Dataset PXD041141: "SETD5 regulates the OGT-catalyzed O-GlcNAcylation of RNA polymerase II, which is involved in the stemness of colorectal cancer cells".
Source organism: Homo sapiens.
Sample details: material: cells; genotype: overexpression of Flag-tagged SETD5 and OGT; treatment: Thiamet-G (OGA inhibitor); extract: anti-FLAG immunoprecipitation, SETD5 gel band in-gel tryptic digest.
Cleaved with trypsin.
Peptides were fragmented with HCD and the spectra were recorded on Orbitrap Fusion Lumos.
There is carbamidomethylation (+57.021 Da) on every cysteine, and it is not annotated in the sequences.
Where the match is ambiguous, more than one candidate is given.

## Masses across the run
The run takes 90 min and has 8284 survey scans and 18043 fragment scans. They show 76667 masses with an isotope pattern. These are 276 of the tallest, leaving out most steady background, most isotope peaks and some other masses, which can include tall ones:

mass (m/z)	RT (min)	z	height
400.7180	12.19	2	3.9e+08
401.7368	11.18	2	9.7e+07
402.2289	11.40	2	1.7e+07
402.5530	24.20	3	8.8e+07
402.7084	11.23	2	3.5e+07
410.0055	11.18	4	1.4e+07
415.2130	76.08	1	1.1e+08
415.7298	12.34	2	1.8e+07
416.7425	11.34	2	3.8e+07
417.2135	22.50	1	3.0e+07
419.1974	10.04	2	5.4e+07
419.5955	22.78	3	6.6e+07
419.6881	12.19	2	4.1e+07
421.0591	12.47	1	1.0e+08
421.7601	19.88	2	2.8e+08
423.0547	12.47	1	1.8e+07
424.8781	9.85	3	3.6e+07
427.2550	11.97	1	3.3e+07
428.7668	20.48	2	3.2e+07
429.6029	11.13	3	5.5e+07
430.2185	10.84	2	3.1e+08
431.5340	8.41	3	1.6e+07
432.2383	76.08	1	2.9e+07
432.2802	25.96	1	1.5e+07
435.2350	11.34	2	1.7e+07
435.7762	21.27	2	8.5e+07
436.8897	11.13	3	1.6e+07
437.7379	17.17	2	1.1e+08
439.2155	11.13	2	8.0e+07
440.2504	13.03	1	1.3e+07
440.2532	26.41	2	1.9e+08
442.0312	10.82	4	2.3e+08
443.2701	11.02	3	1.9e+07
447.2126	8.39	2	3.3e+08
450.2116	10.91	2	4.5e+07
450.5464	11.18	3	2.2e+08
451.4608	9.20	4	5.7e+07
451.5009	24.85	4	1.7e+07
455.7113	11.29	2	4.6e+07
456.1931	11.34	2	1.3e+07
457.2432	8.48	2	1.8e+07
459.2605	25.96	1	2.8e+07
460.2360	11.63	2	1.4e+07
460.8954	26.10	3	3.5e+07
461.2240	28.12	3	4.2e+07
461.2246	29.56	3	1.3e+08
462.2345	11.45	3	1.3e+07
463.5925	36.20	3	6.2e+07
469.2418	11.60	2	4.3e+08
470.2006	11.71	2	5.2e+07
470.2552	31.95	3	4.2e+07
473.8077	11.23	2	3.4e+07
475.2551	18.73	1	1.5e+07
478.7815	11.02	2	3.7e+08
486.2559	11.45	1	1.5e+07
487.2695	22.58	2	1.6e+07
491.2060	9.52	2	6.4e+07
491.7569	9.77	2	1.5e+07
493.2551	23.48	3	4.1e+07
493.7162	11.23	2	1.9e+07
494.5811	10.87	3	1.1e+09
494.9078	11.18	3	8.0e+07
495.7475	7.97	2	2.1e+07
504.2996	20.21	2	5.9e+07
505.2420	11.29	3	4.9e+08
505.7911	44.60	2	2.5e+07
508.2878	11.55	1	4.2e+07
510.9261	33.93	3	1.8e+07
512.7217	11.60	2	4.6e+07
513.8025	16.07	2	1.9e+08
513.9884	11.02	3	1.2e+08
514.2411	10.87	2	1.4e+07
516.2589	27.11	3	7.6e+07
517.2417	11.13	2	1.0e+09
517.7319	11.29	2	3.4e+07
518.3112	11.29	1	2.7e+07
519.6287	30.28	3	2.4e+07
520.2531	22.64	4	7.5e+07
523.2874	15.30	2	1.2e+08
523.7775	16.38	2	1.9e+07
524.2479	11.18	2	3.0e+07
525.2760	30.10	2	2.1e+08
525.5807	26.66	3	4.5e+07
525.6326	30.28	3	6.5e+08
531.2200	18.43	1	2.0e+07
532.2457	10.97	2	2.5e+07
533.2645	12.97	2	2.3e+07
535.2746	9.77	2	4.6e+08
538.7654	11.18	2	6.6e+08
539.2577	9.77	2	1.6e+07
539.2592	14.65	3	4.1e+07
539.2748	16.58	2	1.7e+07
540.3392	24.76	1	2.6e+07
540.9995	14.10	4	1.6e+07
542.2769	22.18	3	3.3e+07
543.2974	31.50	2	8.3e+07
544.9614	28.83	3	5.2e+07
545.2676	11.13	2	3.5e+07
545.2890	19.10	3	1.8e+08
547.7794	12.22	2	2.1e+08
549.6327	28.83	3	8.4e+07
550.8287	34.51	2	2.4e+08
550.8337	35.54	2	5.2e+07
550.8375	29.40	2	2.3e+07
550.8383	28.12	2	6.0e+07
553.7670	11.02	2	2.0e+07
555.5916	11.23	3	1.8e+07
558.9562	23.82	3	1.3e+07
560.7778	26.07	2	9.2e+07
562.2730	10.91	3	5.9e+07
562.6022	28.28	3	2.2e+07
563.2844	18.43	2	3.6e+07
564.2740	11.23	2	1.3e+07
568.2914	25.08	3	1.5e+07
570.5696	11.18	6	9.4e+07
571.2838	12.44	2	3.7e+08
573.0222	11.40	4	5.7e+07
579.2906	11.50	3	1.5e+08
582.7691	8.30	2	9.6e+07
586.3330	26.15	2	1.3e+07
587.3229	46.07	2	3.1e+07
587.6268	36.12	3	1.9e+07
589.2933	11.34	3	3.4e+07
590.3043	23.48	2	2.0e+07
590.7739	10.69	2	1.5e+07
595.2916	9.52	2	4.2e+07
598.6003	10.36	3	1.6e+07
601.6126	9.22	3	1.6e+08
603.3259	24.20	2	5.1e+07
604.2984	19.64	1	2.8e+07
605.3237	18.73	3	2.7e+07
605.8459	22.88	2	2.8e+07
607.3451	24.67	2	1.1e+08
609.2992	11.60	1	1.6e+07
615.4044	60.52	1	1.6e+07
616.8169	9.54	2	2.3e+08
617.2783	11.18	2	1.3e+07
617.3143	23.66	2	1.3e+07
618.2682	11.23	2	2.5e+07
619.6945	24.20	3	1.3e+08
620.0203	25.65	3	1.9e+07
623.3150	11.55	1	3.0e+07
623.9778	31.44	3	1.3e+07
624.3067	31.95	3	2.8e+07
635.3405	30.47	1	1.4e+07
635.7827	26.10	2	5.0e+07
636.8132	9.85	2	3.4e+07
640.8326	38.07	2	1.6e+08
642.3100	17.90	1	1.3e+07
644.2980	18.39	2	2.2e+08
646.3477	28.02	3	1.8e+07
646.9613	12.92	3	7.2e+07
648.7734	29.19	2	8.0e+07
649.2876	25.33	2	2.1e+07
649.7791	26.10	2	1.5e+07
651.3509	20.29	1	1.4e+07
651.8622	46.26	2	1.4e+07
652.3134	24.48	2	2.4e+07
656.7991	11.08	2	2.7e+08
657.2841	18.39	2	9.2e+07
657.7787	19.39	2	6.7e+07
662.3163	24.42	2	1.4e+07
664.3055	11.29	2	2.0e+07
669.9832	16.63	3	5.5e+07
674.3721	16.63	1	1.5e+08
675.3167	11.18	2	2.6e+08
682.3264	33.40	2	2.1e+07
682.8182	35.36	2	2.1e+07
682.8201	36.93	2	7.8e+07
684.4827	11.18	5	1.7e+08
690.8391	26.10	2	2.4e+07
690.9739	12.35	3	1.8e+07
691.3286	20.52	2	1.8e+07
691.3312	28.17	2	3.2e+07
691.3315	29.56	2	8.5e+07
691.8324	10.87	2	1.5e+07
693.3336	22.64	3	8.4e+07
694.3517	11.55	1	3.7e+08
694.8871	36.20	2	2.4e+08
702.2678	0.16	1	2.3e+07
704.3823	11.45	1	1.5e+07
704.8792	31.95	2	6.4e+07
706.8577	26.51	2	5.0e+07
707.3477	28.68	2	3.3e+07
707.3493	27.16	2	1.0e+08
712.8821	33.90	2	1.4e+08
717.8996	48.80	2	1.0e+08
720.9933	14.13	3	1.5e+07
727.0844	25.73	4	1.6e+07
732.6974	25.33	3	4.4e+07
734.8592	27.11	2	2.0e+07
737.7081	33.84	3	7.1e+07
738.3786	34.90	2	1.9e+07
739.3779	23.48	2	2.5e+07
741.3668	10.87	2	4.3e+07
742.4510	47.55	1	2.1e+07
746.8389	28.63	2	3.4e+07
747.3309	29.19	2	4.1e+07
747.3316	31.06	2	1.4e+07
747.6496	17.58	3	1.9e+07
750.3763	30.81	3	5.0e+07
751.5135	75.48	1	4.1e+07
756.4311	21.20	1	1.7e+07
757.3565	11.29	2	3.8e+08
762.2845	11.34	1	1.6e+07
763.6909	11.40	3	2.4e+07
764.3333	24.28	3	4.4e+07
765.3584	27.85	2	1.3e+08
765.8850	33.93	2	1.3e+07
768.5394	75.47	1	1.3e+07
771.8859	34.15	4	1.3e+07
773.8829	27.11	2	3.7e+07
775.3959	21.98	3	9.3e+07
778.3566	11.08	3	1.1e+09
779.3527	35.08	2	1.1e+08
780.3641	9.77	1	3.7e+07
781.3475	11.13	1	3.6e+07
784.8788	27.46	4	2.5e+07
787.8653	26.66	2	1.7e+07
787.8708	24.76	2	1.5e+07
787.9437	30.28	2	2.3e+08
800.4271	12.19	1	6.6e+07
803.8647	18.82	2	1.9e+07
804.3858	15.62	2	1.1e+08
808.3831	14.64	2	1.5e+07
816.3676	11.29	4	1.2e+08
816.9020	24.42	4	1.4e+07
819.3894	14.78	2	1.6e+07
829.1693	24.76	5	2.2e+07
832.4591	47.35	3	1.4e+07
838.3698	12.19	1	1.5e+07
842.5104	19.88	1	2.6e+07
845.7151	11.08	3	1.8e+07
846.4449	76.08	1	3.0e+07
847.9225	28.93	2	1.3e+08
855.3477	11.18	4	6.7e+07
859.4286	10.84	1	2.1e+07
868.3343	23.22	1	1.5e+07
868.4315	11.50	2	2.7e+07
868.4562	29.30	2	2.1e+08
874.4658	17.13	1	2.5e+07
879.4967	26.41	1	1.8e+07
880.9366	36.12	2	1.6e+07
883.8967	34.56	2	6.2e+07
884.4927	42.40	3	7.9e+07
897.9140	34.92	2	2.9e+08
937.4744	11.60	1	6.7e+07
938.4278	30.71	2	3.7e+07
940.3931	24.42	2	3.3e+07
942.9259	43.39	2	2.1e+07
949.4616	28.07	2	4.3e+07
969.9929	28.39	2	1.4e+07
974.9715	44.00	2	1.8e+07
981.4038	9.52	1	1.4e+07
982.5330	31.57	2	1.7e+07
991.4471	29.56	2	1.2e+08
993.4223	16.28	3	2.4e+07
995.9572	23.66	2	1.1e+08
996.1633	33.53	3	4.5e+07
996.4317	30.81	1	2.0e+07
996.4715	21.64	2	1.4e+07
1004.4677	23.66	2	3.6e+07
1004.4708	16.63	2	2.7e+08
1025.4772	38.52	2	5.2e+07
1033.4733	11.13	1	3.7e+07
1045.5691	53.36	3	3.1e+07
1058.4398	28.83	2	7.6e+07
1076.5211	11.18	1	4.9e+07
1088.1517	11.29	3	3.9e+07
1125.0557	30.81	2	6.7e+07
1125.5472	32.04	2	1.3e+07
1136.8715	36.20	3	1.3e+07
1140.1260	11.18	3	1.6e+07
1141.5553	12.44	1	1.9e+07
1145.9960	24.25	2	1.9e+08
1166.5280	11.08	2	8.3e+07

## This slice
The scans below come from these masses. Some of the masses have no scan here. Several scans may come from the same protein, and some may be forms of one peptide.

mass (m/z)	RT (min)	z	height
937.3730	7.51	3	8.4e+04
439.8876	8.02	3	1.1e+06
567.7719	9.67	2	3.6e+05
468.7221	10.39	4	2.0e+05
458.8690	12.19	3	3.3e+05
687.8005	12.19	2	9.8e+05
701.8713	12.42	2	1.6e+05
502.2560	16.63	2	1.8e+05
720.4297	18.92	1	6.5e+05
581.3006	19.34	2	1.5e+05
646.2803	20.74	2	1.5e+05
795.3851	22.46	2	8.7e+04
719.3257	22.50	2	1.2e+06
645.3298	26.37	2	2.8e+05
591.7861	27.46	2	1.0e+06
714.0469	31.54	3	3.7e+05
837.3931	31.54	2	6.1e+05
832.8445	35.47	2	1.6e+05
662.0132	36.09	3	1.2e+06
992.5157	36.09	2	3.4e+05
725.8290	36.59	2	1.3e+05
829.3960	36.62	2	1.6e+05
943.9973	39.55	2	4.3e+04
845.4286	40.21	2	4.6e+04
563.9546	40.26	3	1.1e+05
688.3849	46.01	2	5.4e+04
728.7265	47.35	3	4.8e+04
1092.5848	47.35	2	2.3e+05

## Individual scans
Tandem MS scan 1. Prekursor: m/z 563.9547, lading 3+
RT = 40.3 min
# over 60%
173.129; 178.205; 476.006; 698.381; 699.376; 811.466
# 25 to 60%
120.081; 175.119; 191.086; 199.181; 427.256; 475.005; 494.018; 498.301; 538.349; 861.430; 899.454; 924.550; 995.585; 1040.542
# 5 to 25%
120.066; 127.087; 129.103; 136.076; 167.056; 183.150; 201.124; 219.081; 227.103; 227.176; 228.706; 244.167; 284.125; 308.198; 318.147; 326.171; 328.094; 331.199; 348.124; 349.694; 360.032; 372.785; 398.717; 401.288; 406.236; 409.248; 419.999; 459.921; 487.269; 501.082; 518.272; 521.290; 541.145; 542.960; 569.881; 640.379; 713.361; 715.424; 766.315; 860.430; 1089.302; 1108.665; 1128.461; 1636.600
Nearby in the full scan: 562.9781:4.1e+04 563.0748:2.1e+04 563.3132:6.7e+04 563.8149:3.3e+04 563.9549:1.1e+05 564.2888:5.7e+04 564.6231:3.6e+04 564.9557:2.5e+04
Interpreted peaks:
m/z 175.119: y1 +R
m/z 401.288: y3 +IL
m/z 538.349: y4 +H
m/z 698.381: y5 +C
m/z 349.694: y5(2+)
m/z 811.466: y6 +L
m/z 406.236: y6(2+)
m/z 924.550: y7 +I
m/z 995.585: y8 +A
m/z 498.301: y8(2+)
m/z 1108.665: y9 +L
m/z 219.081: b2 +M[Oxidation]A
m/z 348.124: b3 +E
m/z 766.315: b7
m/z 284.125: b3-CH4SO
m/z 191.086: a2
Hits:
1. M[Oxidation]AESM[Oxidation]LAILCHILR - confident, 99%

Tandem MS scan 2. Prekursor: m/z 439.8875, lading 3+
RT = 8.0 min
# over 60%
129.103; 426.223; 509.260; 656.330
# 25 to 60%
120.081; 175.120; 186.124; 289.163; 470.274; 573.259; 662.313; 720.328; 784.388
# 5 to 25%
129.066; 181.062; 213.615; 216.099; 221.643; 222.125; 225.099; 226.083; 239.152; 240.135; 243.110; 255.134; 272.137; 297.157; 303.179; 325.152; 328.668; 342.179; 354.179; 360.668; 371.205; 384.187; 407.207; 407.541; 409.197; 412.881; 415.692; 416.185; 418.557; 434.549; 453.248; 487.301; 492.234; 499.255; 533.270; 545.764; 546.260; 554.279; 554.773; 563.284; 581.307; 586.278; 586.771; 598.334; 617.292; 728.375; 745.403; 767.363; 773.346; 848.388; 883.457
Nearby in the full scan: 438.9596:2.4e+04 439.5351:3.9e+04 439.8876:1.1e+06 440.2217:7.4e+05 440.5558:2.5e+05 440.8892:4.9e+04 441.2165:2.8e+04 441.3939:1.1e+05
Interpreted peaks:
m/z 175.120: y1 +R
m/z 289.163: y2 +N
m/z 426.223: y3 +H
m/z 213.615: y3(2+)
m/z 573.259: y4 +M[Oxidation]
m/z 720.328: y5 +F
m/z 360.668: y5(2+)
m/z 848.388: y6 +Q
m/z 371.205: b3 +KQN
m/z 470.274: b4 +V
m/z 598.334: b5 +Q
m/z 745.403: b6 +F
m/z 272.137: y2-NH3
m/z 409.197: y3-NH3
m/z 509.260: y4-CH4SO
m/z 656.330: y5-CH4SO
m/z 328.668: y5-CH4SO(2+)
m/z 784.388: y6-CH4SO
m/z 416.185: y6-NH3(2+)
m/z 883.457: y7-CH4SO
m/z 586.771: y9-NH3(2+)
m/z 239.152: b2-H2O
m/z 240.135: b2-NH3
m/z 354.179: b3-NH3
m/z 453.248: b4-NH3
m/z 581.307: b5-NH3
m/z 728.375: b6-NH3
m/z 418.557: prec-CH4SO(3+)
m/z 243.110: int(QN)
m/z 342.179: int(QNV)
m/z 120.081: immonium F
Hits:
1. KQNVQFM[Oxidation]HNR - confident, 99%

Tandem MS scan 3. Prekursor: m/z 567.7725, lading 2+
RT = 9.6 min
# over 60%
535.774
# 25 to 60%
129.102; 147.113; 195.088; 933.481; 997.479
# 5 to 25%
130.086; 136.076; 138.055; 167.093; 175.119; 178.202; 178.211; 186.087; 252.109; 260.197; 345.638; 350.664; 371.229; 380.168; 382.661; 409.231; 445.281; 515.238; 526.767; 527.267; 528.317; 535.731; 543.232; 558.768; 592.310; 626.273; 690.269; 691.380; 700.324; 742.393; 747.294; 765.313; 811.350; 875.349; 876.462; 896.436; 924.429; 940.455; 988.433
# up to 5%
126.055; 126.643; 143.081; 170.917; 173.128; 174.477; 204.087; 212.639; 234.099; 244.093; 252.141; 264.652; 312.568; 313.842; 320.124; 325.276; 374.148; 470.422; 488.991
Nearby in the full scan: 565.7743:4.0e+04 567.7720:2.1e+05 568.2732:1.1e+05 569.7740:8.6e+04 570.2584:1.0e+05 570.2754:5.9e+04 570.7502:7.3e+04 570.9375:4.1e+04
Interpreted peaks:
m/z 147.113: y1 +K
m/z 260.197: y2 +L
m/z 445.281: y4 +GQ
m/z 592.310: y5 +M[Oxidation]
m/z 940.455: y8 +GQY
m/z 997.479: y9 +G
m/z 195.088: b2 +HG
m/z 252.109: b3 +G
m/z 380.168: b4 +Q
m/z 543.232: b5 +Y
m/z 690.269: b6 +M[Oxidation]
m/z 345.638: b6(2+)
m/z 747.294: b7 +G
m/z 374.148: b7(2+)
m/z 875.349: b8 +Q
m/z 988.433: b9 +L
m/z 129.102: y1-H2O
m/z 130.086: y1-NH3
m/z 371.229: y3-NH3
m/z 528.317: y5-CH4SO
m/z 691.380: y6-CH4SO
m/z 876.462: y8-CH4SO
m/z 933.481: y9-CH4SO
m/z 234.099: b3-H2O
m/z 626.273: b6-CH4SO
m/z 811.350: b8-CH4SO
m/z 924.429: b9-CH4SO
m/z 167.093: a2
m/z 515.238: a5
m/z 535.774: prec-CH4SO(2+)
m/z 558.768: prec-H2O(2+)
m/z 186.087: int(GQ)
m/z 136.076: immonium Y
Hits:
1. HGGQYM[Oxidation]GQLK - confident, 99%

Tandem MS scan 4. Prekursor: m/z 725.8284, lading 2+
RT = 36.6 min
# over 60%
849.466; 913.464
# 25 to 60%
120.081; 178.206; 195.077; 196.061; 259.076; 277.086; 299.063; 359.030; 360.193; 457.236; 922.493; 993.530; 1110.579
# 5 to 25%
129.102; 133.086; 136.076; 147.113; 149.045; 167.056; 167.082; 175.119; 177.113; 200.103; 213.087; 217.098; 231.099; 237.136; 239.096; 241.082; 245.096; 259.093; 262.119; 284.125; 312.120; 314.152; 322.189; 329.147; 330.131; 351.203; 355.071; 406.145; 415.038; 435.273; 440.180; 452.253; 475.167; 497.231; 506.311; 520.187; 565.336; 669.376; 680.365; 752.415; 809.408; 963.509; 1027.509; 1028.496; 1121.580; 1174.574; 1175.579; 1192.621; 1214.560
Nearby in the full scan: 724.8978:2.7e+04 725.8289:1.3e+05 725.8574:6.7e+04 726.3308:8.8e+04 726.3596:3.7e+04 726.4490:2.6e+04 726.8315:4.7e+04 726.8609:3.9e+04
Interpreted peaks:
m/z 175.119: y1 +R
m/z 322.189: y2 +F
m/z 435.273: y3 +L
m/z 506.311: y4 +A
m/z 669.376: y5 +Y
m/z 913.464: y7 +PM[Oxidation]
m/z 457.236: y7(2+)
m/z 1027.509: y8 +N
m/z 1174.574: y9 +F
m/z 277.086: b2 +EM[Oxidation]
m/z 752.415: y6-CH4SO
m/z 849.466: y7-CH4SO
m/z 963.509: y8-CH4SO
m/z 1110.579: y9-CH4SO
m/z 213.087: b2-CH4SO
m/z 259.076: b2-H2O
m/z 406.145: b3-H2O
m/z 520.187: b4-H2O
m/z 120.081: immonium F
m/z 136.076: immonium Y
m/z 1175.579: y9+i
Hits:
1. EM[Oxidation]FNPM[Oxidation]YALFR - confident, 99%

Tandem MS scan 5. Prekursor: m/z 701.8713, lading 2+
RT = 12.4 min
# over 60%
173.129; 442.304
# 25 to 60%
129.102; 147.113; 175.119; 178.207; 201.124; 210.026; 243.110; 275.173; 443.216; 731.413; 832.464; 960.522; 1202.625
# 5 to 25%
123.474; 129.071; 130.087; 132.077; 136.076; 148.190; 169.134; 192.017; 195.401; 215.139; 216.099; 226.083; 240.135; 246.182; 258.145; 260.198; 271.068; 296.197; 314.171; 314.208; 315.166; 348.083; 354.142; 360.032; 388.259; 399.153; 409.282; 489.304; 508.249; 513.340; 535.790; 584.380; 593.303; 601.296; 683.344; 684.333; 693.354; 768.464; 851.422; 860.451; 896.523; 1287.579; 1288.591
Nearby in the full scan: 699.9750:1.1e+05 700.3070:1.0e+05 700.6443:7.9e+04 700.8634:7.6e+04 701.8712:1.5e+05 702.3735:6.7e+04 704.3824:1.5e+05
Interpreted peaks:
m/z 147.113: y1 +K
m/z 246.182: y2 +V
m/z 442.304: y4 +PV
m/z 513.340: y5 +A
m/z 584.380: y6 +A
m/z 731.413: y7 +M[Oxidation]
m/z 832.464: y8 +T
m/z 960.522: y9 +Q
m/z 1202.625: y11 +NQ
m/z 201.124: b2 +TV
m/z 315.166: b3 +N
m/z 129.102: y1-H2O
m/z 130.087: y1-NH3
m/z 768.464: y8-CH4SO
m/z 896.523: y9-CH4SO
m/z 535.790: y10-H2O(2+)
m/z 593.303: y11-NH3(2+)
m/z 173.129: a2
m/z 693.354: prec-NH3(2+)
m/z 240.135: int(AAP)
m/z 243.110: int(NQ)
m/z 296.197: int(PVV)
Hits:
1. TVNQQTM[Oxidation]AAPVVK - confident, 99%

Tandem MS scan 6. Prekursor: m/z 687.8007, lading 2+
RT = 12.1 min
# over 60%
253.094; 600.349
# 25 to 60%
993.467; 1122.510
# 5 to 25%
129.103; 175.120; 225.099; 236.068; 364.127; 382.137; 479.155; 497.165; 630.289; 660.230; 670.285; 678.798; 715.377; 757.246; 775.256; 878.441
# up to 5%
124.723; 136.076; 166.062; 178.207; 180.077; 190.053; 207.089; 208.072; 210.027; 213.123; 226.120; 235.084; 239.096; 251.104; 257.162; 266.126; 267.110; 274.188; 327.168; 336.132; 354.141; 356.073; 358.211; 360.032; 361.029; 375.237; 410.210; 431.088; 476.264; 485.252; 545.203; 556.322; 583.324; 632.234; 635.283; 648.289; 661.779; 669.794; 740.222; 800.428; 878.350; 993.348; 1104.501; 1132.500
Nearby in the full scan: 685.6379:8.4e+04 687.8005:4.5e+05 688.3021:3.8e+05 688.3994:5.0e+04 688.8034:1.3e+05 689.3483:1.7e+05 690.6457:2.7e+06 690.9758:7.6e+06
Interpreted peaks:
m/z 175.120: y1 +R
m/z 274.188: y2 +V
m/z 375.237: y3 +T
m/z 600.349: y5 +PQ
m/z 715.377: y6 +D
m/z 878.441: y7 +Y
m/z 993.467: y8 +D
m/z 1122.510: y9 +E
m/z 630.289: y10(2+) +H
m/z 253.094: b2 +DH
m/z 382.137: b3 +E
m/z 497.165: b4 +D
m/z 660.230: b5 +Y
m/z 775.256: b6 +D
m/z 257.162: y2-NH3
m/z 358.211: y3-NH3
m/z 583.324: y5-NH3
m/z 1104.501: y9-H2O
m/z 235.084: b2-H2O
m/z 364.127: b3-H2O
m/z 479.155: b4-H2O
m/z 757.246: b6-H2O
m/z 225.099: a2
m/z 354.141: a3
m/z 632.234: a5
m/z 678.798: prec-H2O(2+)
m/z 226.120: int(PQ)
m/z 267.110: int(HE)
m/z 327.168: int(PQT)
m/z 545.203: int(HEDY)
m/z 136.076: immonium Y
Hits:
1. DHEDYDPQTVR - confident, 99%

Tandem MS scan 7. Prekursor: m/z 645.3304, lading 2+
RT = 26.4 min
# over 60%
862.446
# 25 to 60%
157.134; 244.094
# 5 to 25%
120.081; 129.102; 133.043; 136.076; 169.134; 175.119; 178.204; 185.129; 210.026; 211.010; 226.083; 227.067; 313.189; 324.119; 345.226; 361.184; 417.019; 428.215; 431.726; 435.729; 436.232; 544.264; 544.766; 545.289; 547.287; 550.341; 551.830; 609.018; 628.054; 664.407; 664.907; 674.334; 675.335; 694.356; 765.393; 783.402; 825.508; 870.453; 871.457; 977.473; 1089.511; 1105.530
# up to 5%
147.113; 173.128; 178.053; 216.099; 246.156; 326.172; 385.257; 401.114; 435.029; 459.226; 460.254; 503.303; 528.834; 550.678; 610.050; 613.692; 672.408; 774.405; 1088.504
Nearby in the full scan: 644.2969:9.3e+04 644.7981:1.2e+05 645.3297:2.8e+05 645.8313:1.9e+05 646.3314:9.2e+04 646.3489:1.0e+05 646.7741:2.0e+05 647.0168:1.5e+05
Interpreted peaks:
m/z 175.119: y1 +R
m/z 345.226: y3 +GI
m/z 460.254: y4 +D
m/z 547.287: y5 +S
m/z 694.356: y6 +F
m/z 765.393: y7 +A
m/z 862.446: y8 +P
m/z 431.726: y8(2+)
m/z 977.473: y9 +D
m/z 1105.530: y10 +Q
m/z 185.129: b2 +AI
m/z 313.189: b3 +Q
m/z 428.215: b4 +D
m/z 1088.504: y10-NH3
m/z 544.264: y10-H2O(2+)
m/z 157.134: a2
m/z 216.099: int(QD-CO)
m/z 244.094: int(QD)
m/z 120.081: immonium F
Hits:
1. AIQDPAFSDGIR - confident, 99%
Probably mixed in: QECPVECPLR (2+, m/z 644.30): y3 385.257, y4 545.289, y5 674.334, y7 870.453

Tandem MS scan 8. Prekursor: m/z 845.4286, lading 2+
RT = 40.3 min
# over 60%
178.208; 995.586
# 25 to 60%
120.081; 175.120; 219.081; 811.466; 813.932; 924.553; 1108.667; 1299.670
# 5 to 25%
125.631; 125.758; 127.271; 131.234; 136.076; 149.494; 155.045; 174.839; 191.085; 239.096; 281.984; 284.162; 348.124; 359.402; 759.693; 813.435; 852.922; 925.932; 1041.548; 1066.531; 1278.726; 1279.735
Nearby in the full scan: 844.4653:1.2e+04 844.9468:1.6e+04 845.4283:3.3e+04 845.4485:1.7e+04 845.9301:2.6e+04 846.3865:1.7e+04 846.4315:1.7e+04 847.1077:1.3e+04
Same neutral mass as scan 1, in a different charge state and at about the same time. The peaks in common include that scan's b2, b3, y1, y6, y7, y8 and y9.
Interpreted peaks:
m/z 175.120: y1 +R
m/z 811.466: y6
m/z 924.553: y7 +I
m/z 995.586: y8 +A
m/z 1108.667: y9 +L
m/z 219.081: b2 +M[Oxidation]A
m/z 348.124: b3 +E
m/z 191.085: a2
m/z 813.435: prec-CH4SO(2+)
m/z 813.932: prec-CH4SO(2+)+i
Hits:
1. M[Oxidation]AESM[Oxidation]LAILCHILR - confident, 99%

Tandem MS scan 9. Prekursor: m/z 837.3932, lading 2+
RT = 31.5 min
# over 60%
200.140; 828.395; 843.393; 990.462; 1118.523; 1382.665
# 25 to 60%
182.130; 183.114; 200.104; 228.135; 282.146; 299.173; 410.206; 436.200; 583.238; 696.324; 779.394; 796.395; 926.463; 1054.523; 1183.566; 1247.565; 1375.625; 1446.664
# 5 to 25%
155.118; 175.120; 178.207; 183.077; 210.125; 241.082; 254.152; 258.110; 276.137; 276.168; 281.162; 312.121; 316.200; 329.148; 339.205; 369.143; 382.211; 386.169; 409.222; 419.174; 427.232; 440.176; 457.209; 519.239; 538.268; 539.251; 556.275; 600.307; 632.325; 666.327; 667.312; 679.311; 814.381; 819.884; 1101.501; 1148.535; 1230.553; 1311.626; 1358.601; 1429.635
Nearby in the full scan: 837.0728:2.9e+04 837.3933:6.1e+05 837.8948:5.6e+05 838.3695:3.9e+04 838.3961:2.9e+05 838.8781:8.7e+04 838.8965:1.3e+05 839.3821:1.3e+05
Interpreted peaks:
m/z 175.120: y1 +R
m/z 276.168: y2 +T
m/z 436.200: y3 +C
m/z 583.238: y4 +M[Oxidation]
m/z 696.324: y5 +L
m/z 843.393: y6 +F
m/z 990.462: y7 +F
m/z 1118.523: y8 +Q
m/z 1247.565: y9 +E
m/z 1375.625: y10 +Q
m/z 1446.664: y11 +A
m/z 228.135: b2 +QV
m/z 299.173: b3 +A
m/z 427.232: b4 +Q
m/z 556.275: b5 +E
m/z 419.174: y3-NH3
m/z 519.239: y4-CH4SO
m/z 632.325: y5-CH4SO
m/z 779.394: y6-CH4SO
m/z 926.463: y7-CH4SO
m/z 1054.523: y8-CH4SO
m/z 1101.501: y8-NH3
m/z 1183.566: y9-CH4SO
m/z 1311.626: y10-CH4SO
m/z 1358.601: y10-NH3
m/z 679.311: y10-H2O(2+)
m/z 1382.665: y11-CH4SO
m/z 1429.635: y11-NH3
m/z 210.125: b2-H2O
m/z 281.162: b3-H2O
m/z 282.146: b3-NH3
m/z 409.222: b4-H2O
m/z 410.206: b4-NH3
m/z 538.268: b5-H2O
m/z 539.251: b5-NH3
m/z 666.327: b6-H2O
m/z 667.312: b6-NH3
m/z 814.381: b7-NH3
m/z 200.140: a2
m/z 828.395: prec-H2O(2+)
m/z 200.104: int(AQ)
m/z 258.110: int(QE)
m/z 276.137: int(QF)
m/z 329.148: int(AQE)
m/z 386.169: int(QEQ)
m/z 457.209: int(AQEQ)
Hits:
1. QVAQEQFFLM[Oxidation]CTR - confident, 99%

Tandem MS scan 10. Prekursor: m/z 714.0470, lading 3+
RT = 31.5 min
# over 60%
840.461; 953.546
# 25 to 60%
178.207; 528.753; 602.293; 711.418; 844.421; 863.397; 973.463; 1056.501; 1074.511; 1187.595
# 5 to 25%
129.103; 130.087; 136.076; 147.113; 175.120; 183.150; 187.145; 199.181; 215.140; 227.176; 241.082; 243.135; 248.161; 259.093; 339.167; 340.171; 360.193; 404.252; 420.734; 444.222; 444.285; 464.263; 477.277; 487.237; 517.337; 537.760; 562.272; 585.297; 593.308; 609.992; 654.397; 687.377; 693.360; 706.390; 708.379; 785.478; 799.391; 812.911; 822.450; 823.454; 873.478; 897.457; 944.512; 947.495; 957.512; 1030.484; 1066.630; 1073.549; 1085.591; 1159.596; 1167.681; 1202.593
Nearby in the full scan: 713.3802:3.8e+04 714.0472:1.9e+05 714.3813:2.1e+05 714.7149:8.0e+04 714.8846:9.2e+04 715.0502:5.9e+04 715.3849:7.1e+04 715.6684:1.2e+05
Interpreted peaks:
m/z 147.113: y1 +K
m/z 248.161: y2 +T
m/z 404.252: y4 +GV
m/z 517.337: y5 +L
m/z 654.397: y6 +H
m/z 711.418: y7 +G
m/z 840.461: y8 +E
m/z 420.734: y8(2+)
m/z 953.546: y9 +L
m/z 477.277: y9(2+)
m/z 1066.630: y10 +I
m/z 1167.681: y11 +T
m/z 444.222: b4
m/z 602.293: b6 +TG
m/z 844.421: b8 +IE
m/z 973.463: b9 +E
m/z 487.237: b9(2+)
m/z 1074.511: b10 +T
m/z 537.760: b10(2+)
m/z 1187.595: b11 +I
m/z 897.457: b17(2+)
m/z 129.103: y1-H2O
m/z 130.087: y1-NH3
m/z 822.450: y8-H2O
m/z 1056.501: b10-H2O
m/z 528.753: b10-H2O(2+)
m/z 585.297: b11-H2O(2+)
m/z 1159.596: a11
m/z 708.379: prec-NH3(3+)
m/z 187.145: int(TI-CO)
m/z 199.181: int(IL-CO)
m/z 215.140: int(TI)
m/z 227.176: int(IL)
m/z 241.082: int(EE-H2O)
m/z 243.135: int(IE)
m/z 259.093: int(EE)
m/z 823.454: y8-H2O+i
Hits:
1. RTGETGIEETILEGHLGVTK - confident, 99%

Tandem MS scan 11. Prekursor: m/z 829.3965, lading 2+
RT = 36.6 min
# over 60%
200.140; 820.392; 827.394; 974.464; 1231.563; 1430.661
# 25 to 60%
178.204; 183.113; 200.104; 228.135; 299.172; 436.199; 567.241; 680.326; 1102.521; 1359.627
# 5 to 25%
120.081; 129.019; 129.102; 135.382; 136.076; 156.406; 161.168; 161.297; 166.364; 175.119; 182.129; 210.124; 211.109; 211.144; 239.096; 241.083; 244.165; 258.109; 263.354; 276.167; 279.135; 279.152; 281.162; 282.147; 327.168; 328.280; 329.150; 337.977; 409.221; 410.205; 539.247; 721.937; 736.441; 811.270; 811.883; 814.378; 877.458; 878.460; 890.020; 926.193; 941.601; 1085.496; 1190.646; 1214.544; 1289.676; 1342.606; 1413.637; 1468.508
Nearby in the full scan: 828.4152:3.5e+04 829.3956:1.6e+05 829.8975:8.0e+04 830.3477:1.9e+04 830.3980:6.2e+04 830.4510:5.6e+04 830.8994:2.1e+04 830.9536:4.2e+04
Compared with scan 9, this peptide measures about 15.99 Da lighter. The peaks in common include that scan's b2, b3, y1, y2 and y3. Moved by the same mass: that scan's y4 to 567.241, y5 to 680.326, y6 to 827.394, y7 to 974.464, y8 to 1102.521.
Interpreted peaks:
m/z 175.119: y1 +R
m/z 276.167: y2 +T
m/z 436.199: y3 +C
m/z 567.241: y4 +M
m/z 680.326: y5 +L
m/z 827.394: y6 +F
m/z 974.464: y7 +F
m/z 1102.521: y8 +Q
m/z 1231.563: y9 +E
m/z 1359.627: y10 +Q
m/z 1430.661: y11 +A
m/z 228.135: b2 +QV
m/z 299.172: b3 +A
m/z 1085.496: y8-NH3
m/z 1214.544: y9-NH3
m/z 1342.606: y10-NH3
m/z 1413.637: y11-NH3
m/z 210.124: b2-H2O
m/z 211.109: b2-NH3
m/z 281.162: b3-H2O
m/z 282.147: b3-NH3
m/z 409.221: b4-H2O
m/z 410.205: b4-NH3
m/z 539.247: b5-NH3
m/z 814.378: b7-NH3
m/z 200.140: a2
m/z 820.392: prec-H2O(2+)
m/z 200.104: int(AQ)
m/z 258.109: int(QE)
m/z 120.081: immonium F
Hits:
1. QVAQEQFFLMCTR - confident, 99%

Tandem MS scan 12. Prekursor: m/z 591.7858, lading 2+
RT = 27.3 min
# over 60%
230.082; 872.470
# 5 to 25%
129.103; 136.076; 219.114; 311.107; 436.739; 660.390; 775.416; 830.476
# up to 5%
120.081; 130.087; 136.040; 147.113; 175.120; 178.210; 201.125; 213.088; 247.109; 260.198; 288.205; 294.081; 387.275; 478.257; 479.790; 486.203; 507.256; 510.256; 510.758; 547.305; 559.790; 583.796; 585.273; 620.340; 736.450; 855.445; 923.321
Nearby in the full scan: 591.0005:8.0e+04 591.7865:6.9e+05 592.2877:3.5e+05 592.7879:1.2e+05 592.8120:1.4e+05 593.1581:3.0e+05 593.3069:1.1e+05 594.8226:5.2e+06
Interpreted peaks:
m/z 175.120: y1 +R
m/z 288.205: y2 +I
m/z 387.275: y3 +V
m/z 547.305: y4 +C
m/z 660.390: y5 +I
m/z 775.416: y6 +D
m/z 872.470: y7 +P
m/z 436.739: y7(2+)
m/z 510.256: y8(2+) +M[Oxidation]
m/z 311.107: b2 +YM[Oxidation]
m/z 855.445: y7-NH3
m/z 478.257: y8-CH4SO(2+)
m/z 247.109: b2-CH4SO
m/z 559.790: prec-CH4SO(2+)
m/z 213.088: int(PD)
m/z 486.203: int(PDIC)
m/z 585.273: int(PDICV)
m/z 136.076: immonium Y
m/z 510.758: y8(2+)+i
Hits:
1. YM[Oxidation]PDICVIR - confident, 99%

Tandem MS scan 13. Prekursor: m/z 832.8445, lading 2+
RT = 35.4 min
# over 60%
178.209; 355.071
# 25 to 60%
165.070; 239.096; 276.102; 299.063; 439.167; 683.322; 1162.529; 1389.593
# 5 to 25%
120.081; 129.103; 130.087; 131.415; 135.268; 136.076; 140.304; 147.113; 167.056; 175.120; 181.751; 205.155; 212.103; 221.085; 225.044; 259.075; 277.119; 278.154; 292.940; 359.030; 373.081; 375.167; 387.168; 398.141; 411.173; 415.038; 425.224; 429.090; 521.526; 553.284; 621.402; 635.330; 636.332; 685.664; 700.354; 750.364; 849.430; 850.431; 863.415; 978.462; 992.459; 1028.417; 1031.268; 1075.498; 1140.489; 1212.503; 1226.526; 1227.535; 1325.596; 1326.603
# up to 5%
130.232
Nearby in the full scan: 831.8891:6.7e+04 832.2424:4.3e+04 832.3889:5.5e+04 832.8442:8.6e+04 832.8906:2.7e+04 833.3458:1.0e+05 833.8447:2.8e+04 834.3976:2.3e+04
Interpreted peaks:
m/z 147.113: y1 +K
m/z 278.154: y2 +M
m/z 425.224: y3 +F
m/z 553.284: y4 +Q
m/z 700.354: y5 +F
m/z 863.415: y6 +Y
m/z 992.459: y7 +E
m/z 1226.526: y9 +SM[Oxidation]
m/z 1389.593: y10 +Y
m/z 276.102: b2 +M[Oxidation]Q
m/z 439.167: b3 +Y
m/z 129.103: y1-H2O
m/z 130.087: y1-NH3
m/z 683.322: y5-NH3
m/z 1075.498: y8-CH4SO
m/z 1162.529: y9-CH4SO
m/z 1325.596: y10-CH4SO
m/z 212.103: b2-CH4SO
m/z 259.075: b2-NH3
m/z 375.167: b3-CH4SO
m/z 411.173: a3
m/z 398.141: int(YSM[Oxidation])
m/z 120.081: immonium F
m/z 136.076: immonium Y
m/z 1227.535: y9+i
m/z 1326.603: y10-CH4SO+i
Hits:
1. M[Oxidation]QYSM[Oxidation]EYFQFMK - confident, 99%

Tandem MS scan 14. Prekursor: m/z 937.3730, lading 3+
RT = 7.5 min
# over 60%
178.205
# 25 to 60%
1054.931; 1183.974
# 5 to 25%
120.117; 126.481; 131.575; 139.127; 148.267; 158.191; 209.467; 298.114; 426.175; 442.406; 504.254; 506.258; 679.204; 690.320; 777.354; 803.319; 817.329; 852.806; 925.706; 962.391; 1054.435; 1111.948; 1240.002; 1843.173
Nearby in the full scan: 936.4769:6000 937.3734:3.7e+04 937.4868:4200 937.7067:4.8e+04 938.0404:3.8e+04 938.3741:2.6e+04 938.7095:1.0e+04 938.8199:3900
Interpreted peaks:
m/z 504.254: y5
m/z 690.320: y7 +GE
m/z 777.354: y8 +S
m/z 803.319: y16(2+)
m/z 962.391: y20(2+)
m/z 1054.931: y22(2+) +GQ
m/z 1111.948: y23(2+) +N
m/z 1183.974: y25(2+) +GS
m/z 298.114: b5-H2O
m/z 426.175: b6-H2O
Hits:
1. GSGGGQGSNGQGSSSHSSGGN[Deamidated]QCSGEGQGSR - possible, 55%
2. GSGGGQGSN[Deamidated]GQGSSSHSSGGNQCSGEGQGSR - unlikely, 20%
3. GSGGGQGSNGQGSSSHSSGGNQ[Deamidated]CSGEGQGSR - unlikely, 5%

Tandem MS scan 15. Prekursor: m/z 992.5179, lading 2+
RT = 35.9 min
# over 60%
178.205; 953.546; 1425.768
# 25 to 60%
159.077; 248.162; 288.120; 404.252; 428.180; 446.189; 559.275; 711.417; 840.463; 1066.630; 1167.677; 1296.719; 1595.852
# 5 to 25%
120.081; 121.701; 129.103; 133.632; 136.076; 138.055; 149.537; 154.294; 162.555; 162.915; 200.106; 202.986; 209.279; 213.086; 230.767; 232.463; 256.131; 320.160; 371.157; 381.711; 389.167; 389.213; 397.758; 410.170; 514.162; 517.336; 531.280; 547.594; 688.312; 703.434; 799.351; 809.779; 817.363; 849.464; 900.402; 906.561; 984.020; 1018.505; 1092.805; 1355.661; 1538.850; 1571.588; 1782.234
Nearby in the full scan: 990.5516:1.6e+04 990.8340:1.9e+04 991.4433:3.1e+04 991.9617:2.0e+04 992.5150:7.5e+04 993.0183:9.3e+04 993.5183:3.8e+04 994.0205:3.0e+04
Compared with scan 10, the neutral mass is about 156.10 Da lighter. The peaks in common include scan 10's y2, y4, y5, y7, y8, y9, y10 and y11. Moved by the same mass: that scan's b4 to 288.120 (b3 here), b6 to 446.189 (b5 here), b8 to 688.312 (b7 here), b9 to 817.363 (b8 here).
Interpreted peaks:
m/z 248.162: y2 +TK
m/z 404.252: y4 +GV
m/z 517.336: y5 +L
m/z 711.417: y7 +GH
m/z 840.463: y8 +E
m/z 953.546: y9 +L
m/z 1066.630: y10 +I
m/z 1167.677: y11 +T
m/z 1296.719: y12 +E
m/z 1425.768: y13 +E
m/z 1538.850: y14 +I
m/z 1595.852: y15 +G
m/z 159.077: b2 +TG
m/z 288.120: b3 +E
m/z 389.167: b4 +T
m/z 446.189: b5 +G
m/z 559.275: b6 +I
m/z 688.312: b7 +E
m/z 817.363: b8 +E
m/z 129.103: y1-H2O
m/z 371.157: b4-H2O
m/z 428.180: b5-H2O
m/z 799.351: b8-H2O
m/z 900.402: b9-H2O
m/z 531.280: a6
Hits:
1. TGETGIEETILEGHLGVTK - confident, 99%

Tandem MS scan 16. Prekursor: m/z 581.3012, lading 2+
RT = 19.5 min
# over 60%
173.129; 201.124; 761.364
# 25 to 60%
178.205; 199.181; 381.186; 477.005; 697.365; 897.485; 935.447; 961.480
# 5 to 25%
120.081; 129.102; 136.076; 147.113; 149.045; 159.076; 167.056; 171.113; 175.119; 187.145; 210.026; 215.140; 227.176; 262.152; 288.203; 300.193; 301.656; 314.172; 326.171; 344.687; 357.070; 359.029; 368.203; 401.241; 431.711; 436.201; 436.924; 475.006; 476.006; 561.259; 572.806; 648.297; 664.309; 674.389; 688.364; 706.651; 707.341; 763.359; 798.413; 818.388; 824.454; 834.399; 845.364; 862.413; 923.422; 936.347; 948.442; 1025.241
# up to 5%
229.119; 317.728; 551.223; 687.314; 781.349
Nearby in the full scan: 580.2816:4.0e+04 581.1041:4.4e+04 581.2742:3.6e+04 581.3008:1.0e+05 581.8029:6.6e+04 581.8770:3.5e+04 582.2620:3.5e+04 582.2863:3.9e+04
Interpreted peaks:
m/z 175.119: y1 +R
m/z 436.201: y3 +M[Oxidation]N
m/z 551.223: y4 +D
m/z 664.309: y5 +L
m/z 761.364: y6 +P
m/z 381.186: y6(2+)
m/z 862.413: y7 +T
m/z 431.711: y7(2+)
m/z 961.480: y8 +V
m/z 201.124: b2 +TV
m/z 300.193: b3 +V
m/z 401.241: b4 +T
m/z 697.365: y6-CH4SO
m/z 798.413: y7-CH4SO
m/z 897.485: y8-CH4SO
m/z 173.129: a2
m/z 229.119: int(LD)
m/z 326.171: int(PLD)
Hits:
1. TVVTPLDM[Oxidation]NR - confident, 99%

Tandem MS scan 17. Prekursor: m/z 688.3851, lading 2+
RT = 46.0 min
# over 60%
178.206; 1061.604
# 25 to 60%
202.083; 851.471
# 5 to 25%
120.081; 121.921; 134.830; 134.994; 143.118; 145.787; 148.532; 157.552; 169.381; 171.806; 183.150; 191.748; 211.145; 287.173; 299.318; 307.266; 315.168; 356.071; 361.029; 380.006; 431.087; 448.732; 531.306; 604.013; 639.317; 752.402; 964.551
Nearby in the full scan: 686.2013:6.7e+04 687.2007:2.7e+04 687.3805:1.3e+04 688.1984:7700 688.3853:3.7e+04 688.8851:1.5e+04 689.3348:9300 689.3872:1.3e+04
Interpreted peaks:
m/z 639.317: y5
m/z 752.402: y6 +L
m/z 851.471: y7 +V
m/z 964.551: y8 +L
m/z 1061.604: y9 +P
m/z 531.306: y9(2+)
m/z 202.083: b3 +SGG
m/z 315.168: b4 +L
m/z 287.173: a4
m/z 183.150: int(LP-CO)
m/z 211.145: int(LP)
Hits:
1. SGGLPLVLSM[Dioxidation]LTR - probable, 85%

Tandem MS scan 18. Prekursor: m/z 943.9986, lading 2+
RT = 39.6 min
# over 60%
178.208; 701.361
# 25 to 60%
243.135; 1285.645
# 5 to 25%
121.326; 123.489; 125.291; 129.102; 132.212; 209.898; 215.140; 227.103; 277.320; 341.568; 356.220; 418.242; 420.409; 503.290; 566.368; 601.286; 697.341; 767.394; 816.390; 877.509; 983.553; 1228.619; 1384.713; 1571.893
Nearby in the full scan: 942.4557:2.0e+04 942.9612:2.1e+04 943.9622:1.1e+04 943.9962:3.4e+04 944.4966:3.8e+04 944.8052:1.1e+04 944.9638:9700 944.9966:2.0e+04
Interpreted peaks:
m/z 418.242: y3 +DRK
m/z 701.361: y6 +PAD
m/z 816.390: y7 +D
m/z 1228.619: y11
m/z 1285.645: y12 +G
m/z 1384.713: y13 +V
m/z 243.135: b2 +IE
m/z 356.220: b3 +L
m/z 503.290: b4 +F
m/z 129.102: y1-H2O
m/z 215.140: a2
Hits:
1. IELFVGGELIDPADDRK - confident, 99%

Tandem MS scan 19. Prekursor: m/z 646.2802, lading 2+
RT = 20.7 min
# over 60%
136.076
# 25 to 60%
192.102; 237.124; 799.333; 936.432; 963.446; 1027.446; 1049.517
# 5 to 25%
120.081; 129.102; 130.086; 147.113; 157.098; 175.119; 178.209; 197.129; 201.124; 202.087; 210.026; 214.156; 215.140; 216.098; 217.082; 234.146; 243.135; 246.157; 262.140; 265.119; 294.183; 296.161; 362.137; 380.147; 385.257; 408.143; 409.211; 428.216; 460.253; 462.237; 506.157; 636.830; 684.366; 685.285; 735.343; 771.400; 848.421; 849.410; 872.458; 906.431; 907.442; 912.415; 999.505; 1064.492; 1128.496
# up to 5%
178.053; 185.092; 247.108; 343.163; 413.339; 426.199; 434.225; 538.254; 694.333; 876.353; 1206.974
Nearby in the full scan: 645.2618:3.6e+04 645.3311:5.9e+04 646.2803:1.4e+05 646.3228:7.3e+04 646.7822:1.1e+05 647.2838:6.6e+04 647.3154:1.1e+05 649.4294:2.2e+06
Interpreted peaks:
m/z 147.113: y1 +K
m/z 294.183: y2 +F
m/z 409.211: y3 +D
m/z 538.254: y4 +E
m/z 685.285: y5 +M[Oxidation]
m/z 799.333: y6 +N
m/z 912.415: y7 +I
m/z 1027.446: y8 +D
m/z 1128.496: y9 +T
m/z 265.119: b2 +YT
m/z 380.147: b3 +D
m/z 129.102: y1-H2O
m/z 130.086: y1-NH3
m/z 848.421: y7-CH4SO
m/z 963.446: y8-CH4SO
m/z 1064.492: y9-CH4SO
m/z 247.108: b2-H2O
m/z 362.137: b3-H2O
m/z 237.124: a2
m/z 217.082: int(TD)
m/z 343.163: int(DIN)
m/z 506.157: int(NM[Oxidation]ED)
m/z 120.081: immonium F
m/z 136.076: immonium Y
Hits:
1. YTDINM[Oxidation]EDFK - confident, 99%

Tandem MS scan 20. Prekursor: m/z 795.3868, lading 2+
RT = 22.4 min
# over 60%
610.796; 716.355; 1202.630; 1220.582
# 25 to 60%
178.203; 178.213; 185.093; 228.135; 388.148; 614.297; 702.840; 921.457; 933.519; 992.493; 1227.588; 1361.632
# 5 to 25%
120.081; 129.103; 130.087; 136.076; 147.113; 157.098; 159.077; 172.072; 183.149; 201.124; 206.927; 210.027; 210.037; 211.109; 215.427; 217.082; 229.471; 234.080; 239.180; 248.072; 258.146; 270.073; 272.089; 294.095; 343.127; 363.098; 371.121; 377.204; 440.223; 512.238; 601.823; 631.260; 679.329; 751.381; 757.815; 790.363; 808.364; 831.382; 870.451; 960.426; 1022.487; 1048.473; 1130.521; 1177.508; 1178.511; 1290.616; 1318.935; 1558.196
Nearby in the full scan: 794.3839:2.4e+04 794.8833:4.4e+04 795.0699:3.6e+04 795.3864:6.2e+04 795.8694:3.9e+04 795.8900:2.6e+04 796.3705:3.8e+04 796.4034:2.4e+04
Interpreted peaks:
m/z 147.113: y1 +K
m/z 377.204: y3 +TE
m/z 679.329: y6 +STN
m/z 808.364: y7 +E
m/z 921.457: y8 +L
m/z 992.493: y9 +A
m/z 1202.630: y11 +PL
m/z 601.823: y11(2+)
m/z 172.072: b2 +GN
m/z 388.148: b4 +DT
m/z 129.103: y1-H2O
m/z 130.087: y1-NH3
m/z 258.146: y2-H2O
m/z 790.363: y7-H2O
m/z 270.073: b3-NH3
m/z 371.121: b4-NH3
Hits:
1. GNDTPLALESTNTEK - confident, 99%

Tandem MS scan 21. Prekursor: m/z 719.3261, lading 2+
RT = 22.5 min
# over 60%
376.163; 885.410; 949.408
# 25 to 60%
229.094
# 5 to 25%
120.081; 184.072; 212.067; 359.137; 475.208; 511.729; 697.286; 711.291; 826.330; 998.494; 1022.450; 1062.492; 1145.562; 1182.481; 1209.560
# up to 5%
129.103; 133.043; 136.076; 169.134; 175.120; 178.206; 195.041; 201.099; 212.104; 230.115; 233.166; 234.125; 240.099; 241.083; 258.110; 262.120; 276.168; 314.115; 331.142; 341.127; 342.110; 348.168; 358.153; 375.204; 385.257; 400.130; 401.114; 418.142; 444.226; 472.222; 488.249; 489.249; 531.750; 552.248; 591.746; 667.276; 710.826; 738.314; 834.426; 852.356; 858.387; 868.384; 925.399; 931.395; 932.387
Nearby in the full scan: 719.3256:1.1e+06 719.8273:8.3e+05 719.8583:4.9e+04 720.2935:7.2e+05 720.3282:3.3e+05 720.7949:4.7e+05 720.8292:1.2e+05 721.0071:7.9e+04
Interpreted peaks:
m/z 175.120: y1 +R
m/z 276.168: y2 +T
m/z 552.248: y4 +M[Oxidation]E
m/z 667.276: y5 +D
m/z 738.314: y6 +A
m/z 852.356: y7 +N
m/z 949.408: y8 +P
m/z 475.208: y8(2+)
m/z 1062.492: y9 +L
m/z 531.750: y9(2+)
m/z 1209.560: y10 +F
m/z 229.094: b2 +NN
m/z 376.163: b3 +F
m/z 489.249: b4 +L
m/z 488.249: y4-CH4SO
m/z 885.410: y8-CH4SO
m/z 931.395: y8-H2O
m/z 932.387: y8-NH3
m/z 998.494: y9-CH4SO
m/z 1145.562: y10-CH4SO
m/z 212.067: b2-NH3
m/z 358.153: b3-H2O
m/z 359.137: b3-NH3
m/z 472.222: b4-NH3
m/z 201.099: a2
m/z 348.168: a3
m/z 212.104: int(PN)
m/z 234.125: int(NF-CO)
m/z 262.120: int(NF)
m/z 375.204: int(NFL)
m/z 120.081: immonium F
Hits:
1. NNFLPNADM[Oxidation]ETR - confident, 99%

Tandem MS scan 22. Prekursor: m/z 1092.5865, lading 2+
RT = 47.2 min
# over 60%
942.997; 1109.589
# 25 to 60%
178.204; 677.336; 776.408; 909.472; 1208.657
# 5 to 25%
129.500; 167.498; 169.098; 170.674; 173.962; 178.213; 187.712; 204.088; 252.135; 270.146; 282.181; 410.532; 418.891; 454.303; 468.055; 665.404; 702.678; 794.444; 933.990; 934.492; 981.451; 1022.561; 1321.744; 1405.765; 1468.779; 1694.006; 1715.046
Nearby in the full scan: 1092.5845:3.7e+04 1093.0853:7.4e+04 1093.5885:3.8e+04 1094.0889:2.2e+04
Interpreted peaks:
m/z 454.303: y4
m/z 665.404: y7 +GPG
m/z 794.444: y8 +E
m/z 909.472: y9 +D
m/z 1022.561: y10 +L
m/z 1109.589: y11 +S
m/z 1208.657: y12 +V
m/z 1321.744: y13 +L
m/z 1468.779: y14 +M[Oxidation]
m/z 942.997: y18(2+)
m/z 933.990: y18-H2O(2+)
m/z 934.492: y18-NH3(2+)
m/z 282.181: b3-H2O
m/z 169.098: int(PA)
m/z 252.135: int(PGP)
m/z 270.146: int(PAT)
m/z 677.336: int(PATFM[Oxidation]L)
Hits:
1. LSVPATFM[Oxidation]LVSLDEGPGPPIK - confident, 99%

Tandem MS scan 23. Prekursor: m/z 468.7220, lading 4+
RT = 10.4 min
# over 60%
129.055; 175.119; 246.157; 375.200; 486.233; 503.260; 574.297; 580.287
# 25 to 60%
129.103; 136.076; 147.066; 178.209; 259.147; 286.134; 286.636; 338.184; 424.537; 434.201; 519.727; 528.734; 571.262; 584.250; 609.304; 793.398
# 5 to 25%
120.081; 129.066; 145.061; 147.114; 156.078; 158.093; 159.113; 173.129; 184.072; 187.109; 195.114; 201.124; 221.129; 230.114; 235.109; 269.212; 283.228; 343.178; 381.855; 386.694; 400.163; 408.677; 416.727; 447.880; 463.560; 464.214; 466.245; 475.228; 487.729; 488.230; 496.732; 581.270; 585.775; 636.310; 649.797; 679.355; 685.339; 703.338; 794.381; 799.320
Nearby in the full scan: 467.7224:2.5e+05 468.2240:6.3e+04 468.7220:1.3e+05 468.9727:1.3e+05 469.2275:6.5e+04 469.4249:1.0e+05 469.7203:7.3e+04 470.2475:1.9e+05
Interpreted peaks:
m/z 175.119: y1 +R
m/z 246.157: y2 +A
m/z 375.200: y3 +E
m/z 503.260: y4 +Q
m/z 574.297: y5 +A
m/z 703.338: y6 +E
m/z 799.320: b6
m/z 400.163: b6(2+)
m/z 464.214: b7(2+) +K
m/z 528.734: b8(2+) +E
m/z 649.797: b10(2+) +LE
m/z 158.093: y1-NH3
m/z 486.233: y4-NH3
m/z 519.727: b8-H2O(2+)
Hits:
1. HRDM[Oxidation]NEKELEAQEAR - confident, 99%

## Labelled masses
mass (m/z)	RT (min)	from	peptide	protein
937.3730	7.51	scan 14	GSGGGQGSNGQGSSSHSSGGN[Deamidated]QCSGEGQGSR (site uncertain)	IRS4
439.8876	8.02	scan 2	KQNVQFM[Oxidation]HNR	USP9X
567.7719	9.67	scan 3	HGGQYM[Oxidation]GQLK	TOPBP1
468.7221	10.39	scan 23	HRDM[Oxidation]NEKELEAQEAR	PAF1
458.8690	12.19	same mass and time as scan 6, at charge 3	DHEDYDPQTVR	USP9X (or a close relative)
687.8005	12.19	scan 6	DHEDYDPQTVR	USP9X (or a close relative)
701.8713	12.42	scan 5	TVNQQTM[Oxidation]AAPVVK	PRRC2C
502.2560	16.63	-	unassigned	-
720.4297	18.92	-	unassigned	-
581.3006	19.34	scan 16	TVVTPLDM[Oxidation]NR	TOPBP1
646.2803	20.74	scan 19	YTDINM[Oxidation]EDFK	TOPBP1
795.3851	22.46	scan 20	GNDTPLALESTNTEK	HUWE1
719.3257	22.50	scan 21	NNFLPNADM[Oxidation]ETR	USP9X
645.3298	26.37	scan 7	AIQDPAFSDGIR	HUWE1
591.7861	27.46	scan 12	YM[Oxidation]PDICVIR	USP9X (or a close relative)
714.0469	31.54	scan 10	RTGETGIEETILEGHLGVTK	USP9X
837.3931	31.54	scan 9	QVAQEQFFLM[Oxidation]CTR	USP9X
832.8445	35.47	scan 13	M[Oxidation]QYSM[Oxidation]EYFQFMK	USP9X
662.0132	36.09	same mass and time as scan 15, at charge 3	TGETGIEETILEGHLGVTK	USP9X
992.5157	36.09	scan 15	TGETGIEETILEGHLGVTK	USP9X
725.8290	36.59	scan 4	EM[Oxidation]FNPM[Oxidation]YALFR	HUWE1
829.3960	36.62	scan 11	QVAQEQFFLMCTR	USP9X
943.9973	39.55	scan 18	IELFVGGELIDPADDRK	USP9X
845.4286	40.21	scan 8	M[Oxidation]AESM[Oxidation]LAILCHILR	HUWE1
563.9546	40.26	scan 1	M[Oxidation]AESM[Oxidation]LAILCHILR	HUWE1
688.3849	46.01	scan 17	SGGLPLVLSM[Dioxidation]LTR	USP9X
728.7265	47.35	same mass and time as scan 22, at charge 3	LSVPATFM[Oxidation]LVSLDEGPGPPIK	USP9X
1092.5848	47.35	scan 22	LSVPATFM[Oxidation]LVSLDEGPGPPIK	USP9X

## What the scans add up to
- Scans 1, 4, 7, 8 and 20: 4 peptides of E3 ubiquitin-protein ligase HUWE1 (HUWE1, Q7Z6Z7). These scans cover residues 518-529, 1269-1282, 1719-1733 and 4072-4082 of its 4374 residues.
- Scans 2, 6, 9, 10, 11, 12, 13, 15, 17, 18, 21 and 22: 11 peptides of Ubiquitin carboxyl-terminal hydrolase 9X (USP9X, Q93008). These scans cover residues 633-643, 932-948, 1120-1144, 1232-1240, 1330-1342, 1416-1435, 1993-2014 and 2199-2219 of its 2554 residues. 2 of the peptides could also come from a close relative.
- Scans 3, 16 and 19: 3 peptides of DNA topoisomerase 2-binding protein 1 (TOPBP1, Q92547). These scans cover residues 187-196, 225-234 and 776-785 of its 1522 residues.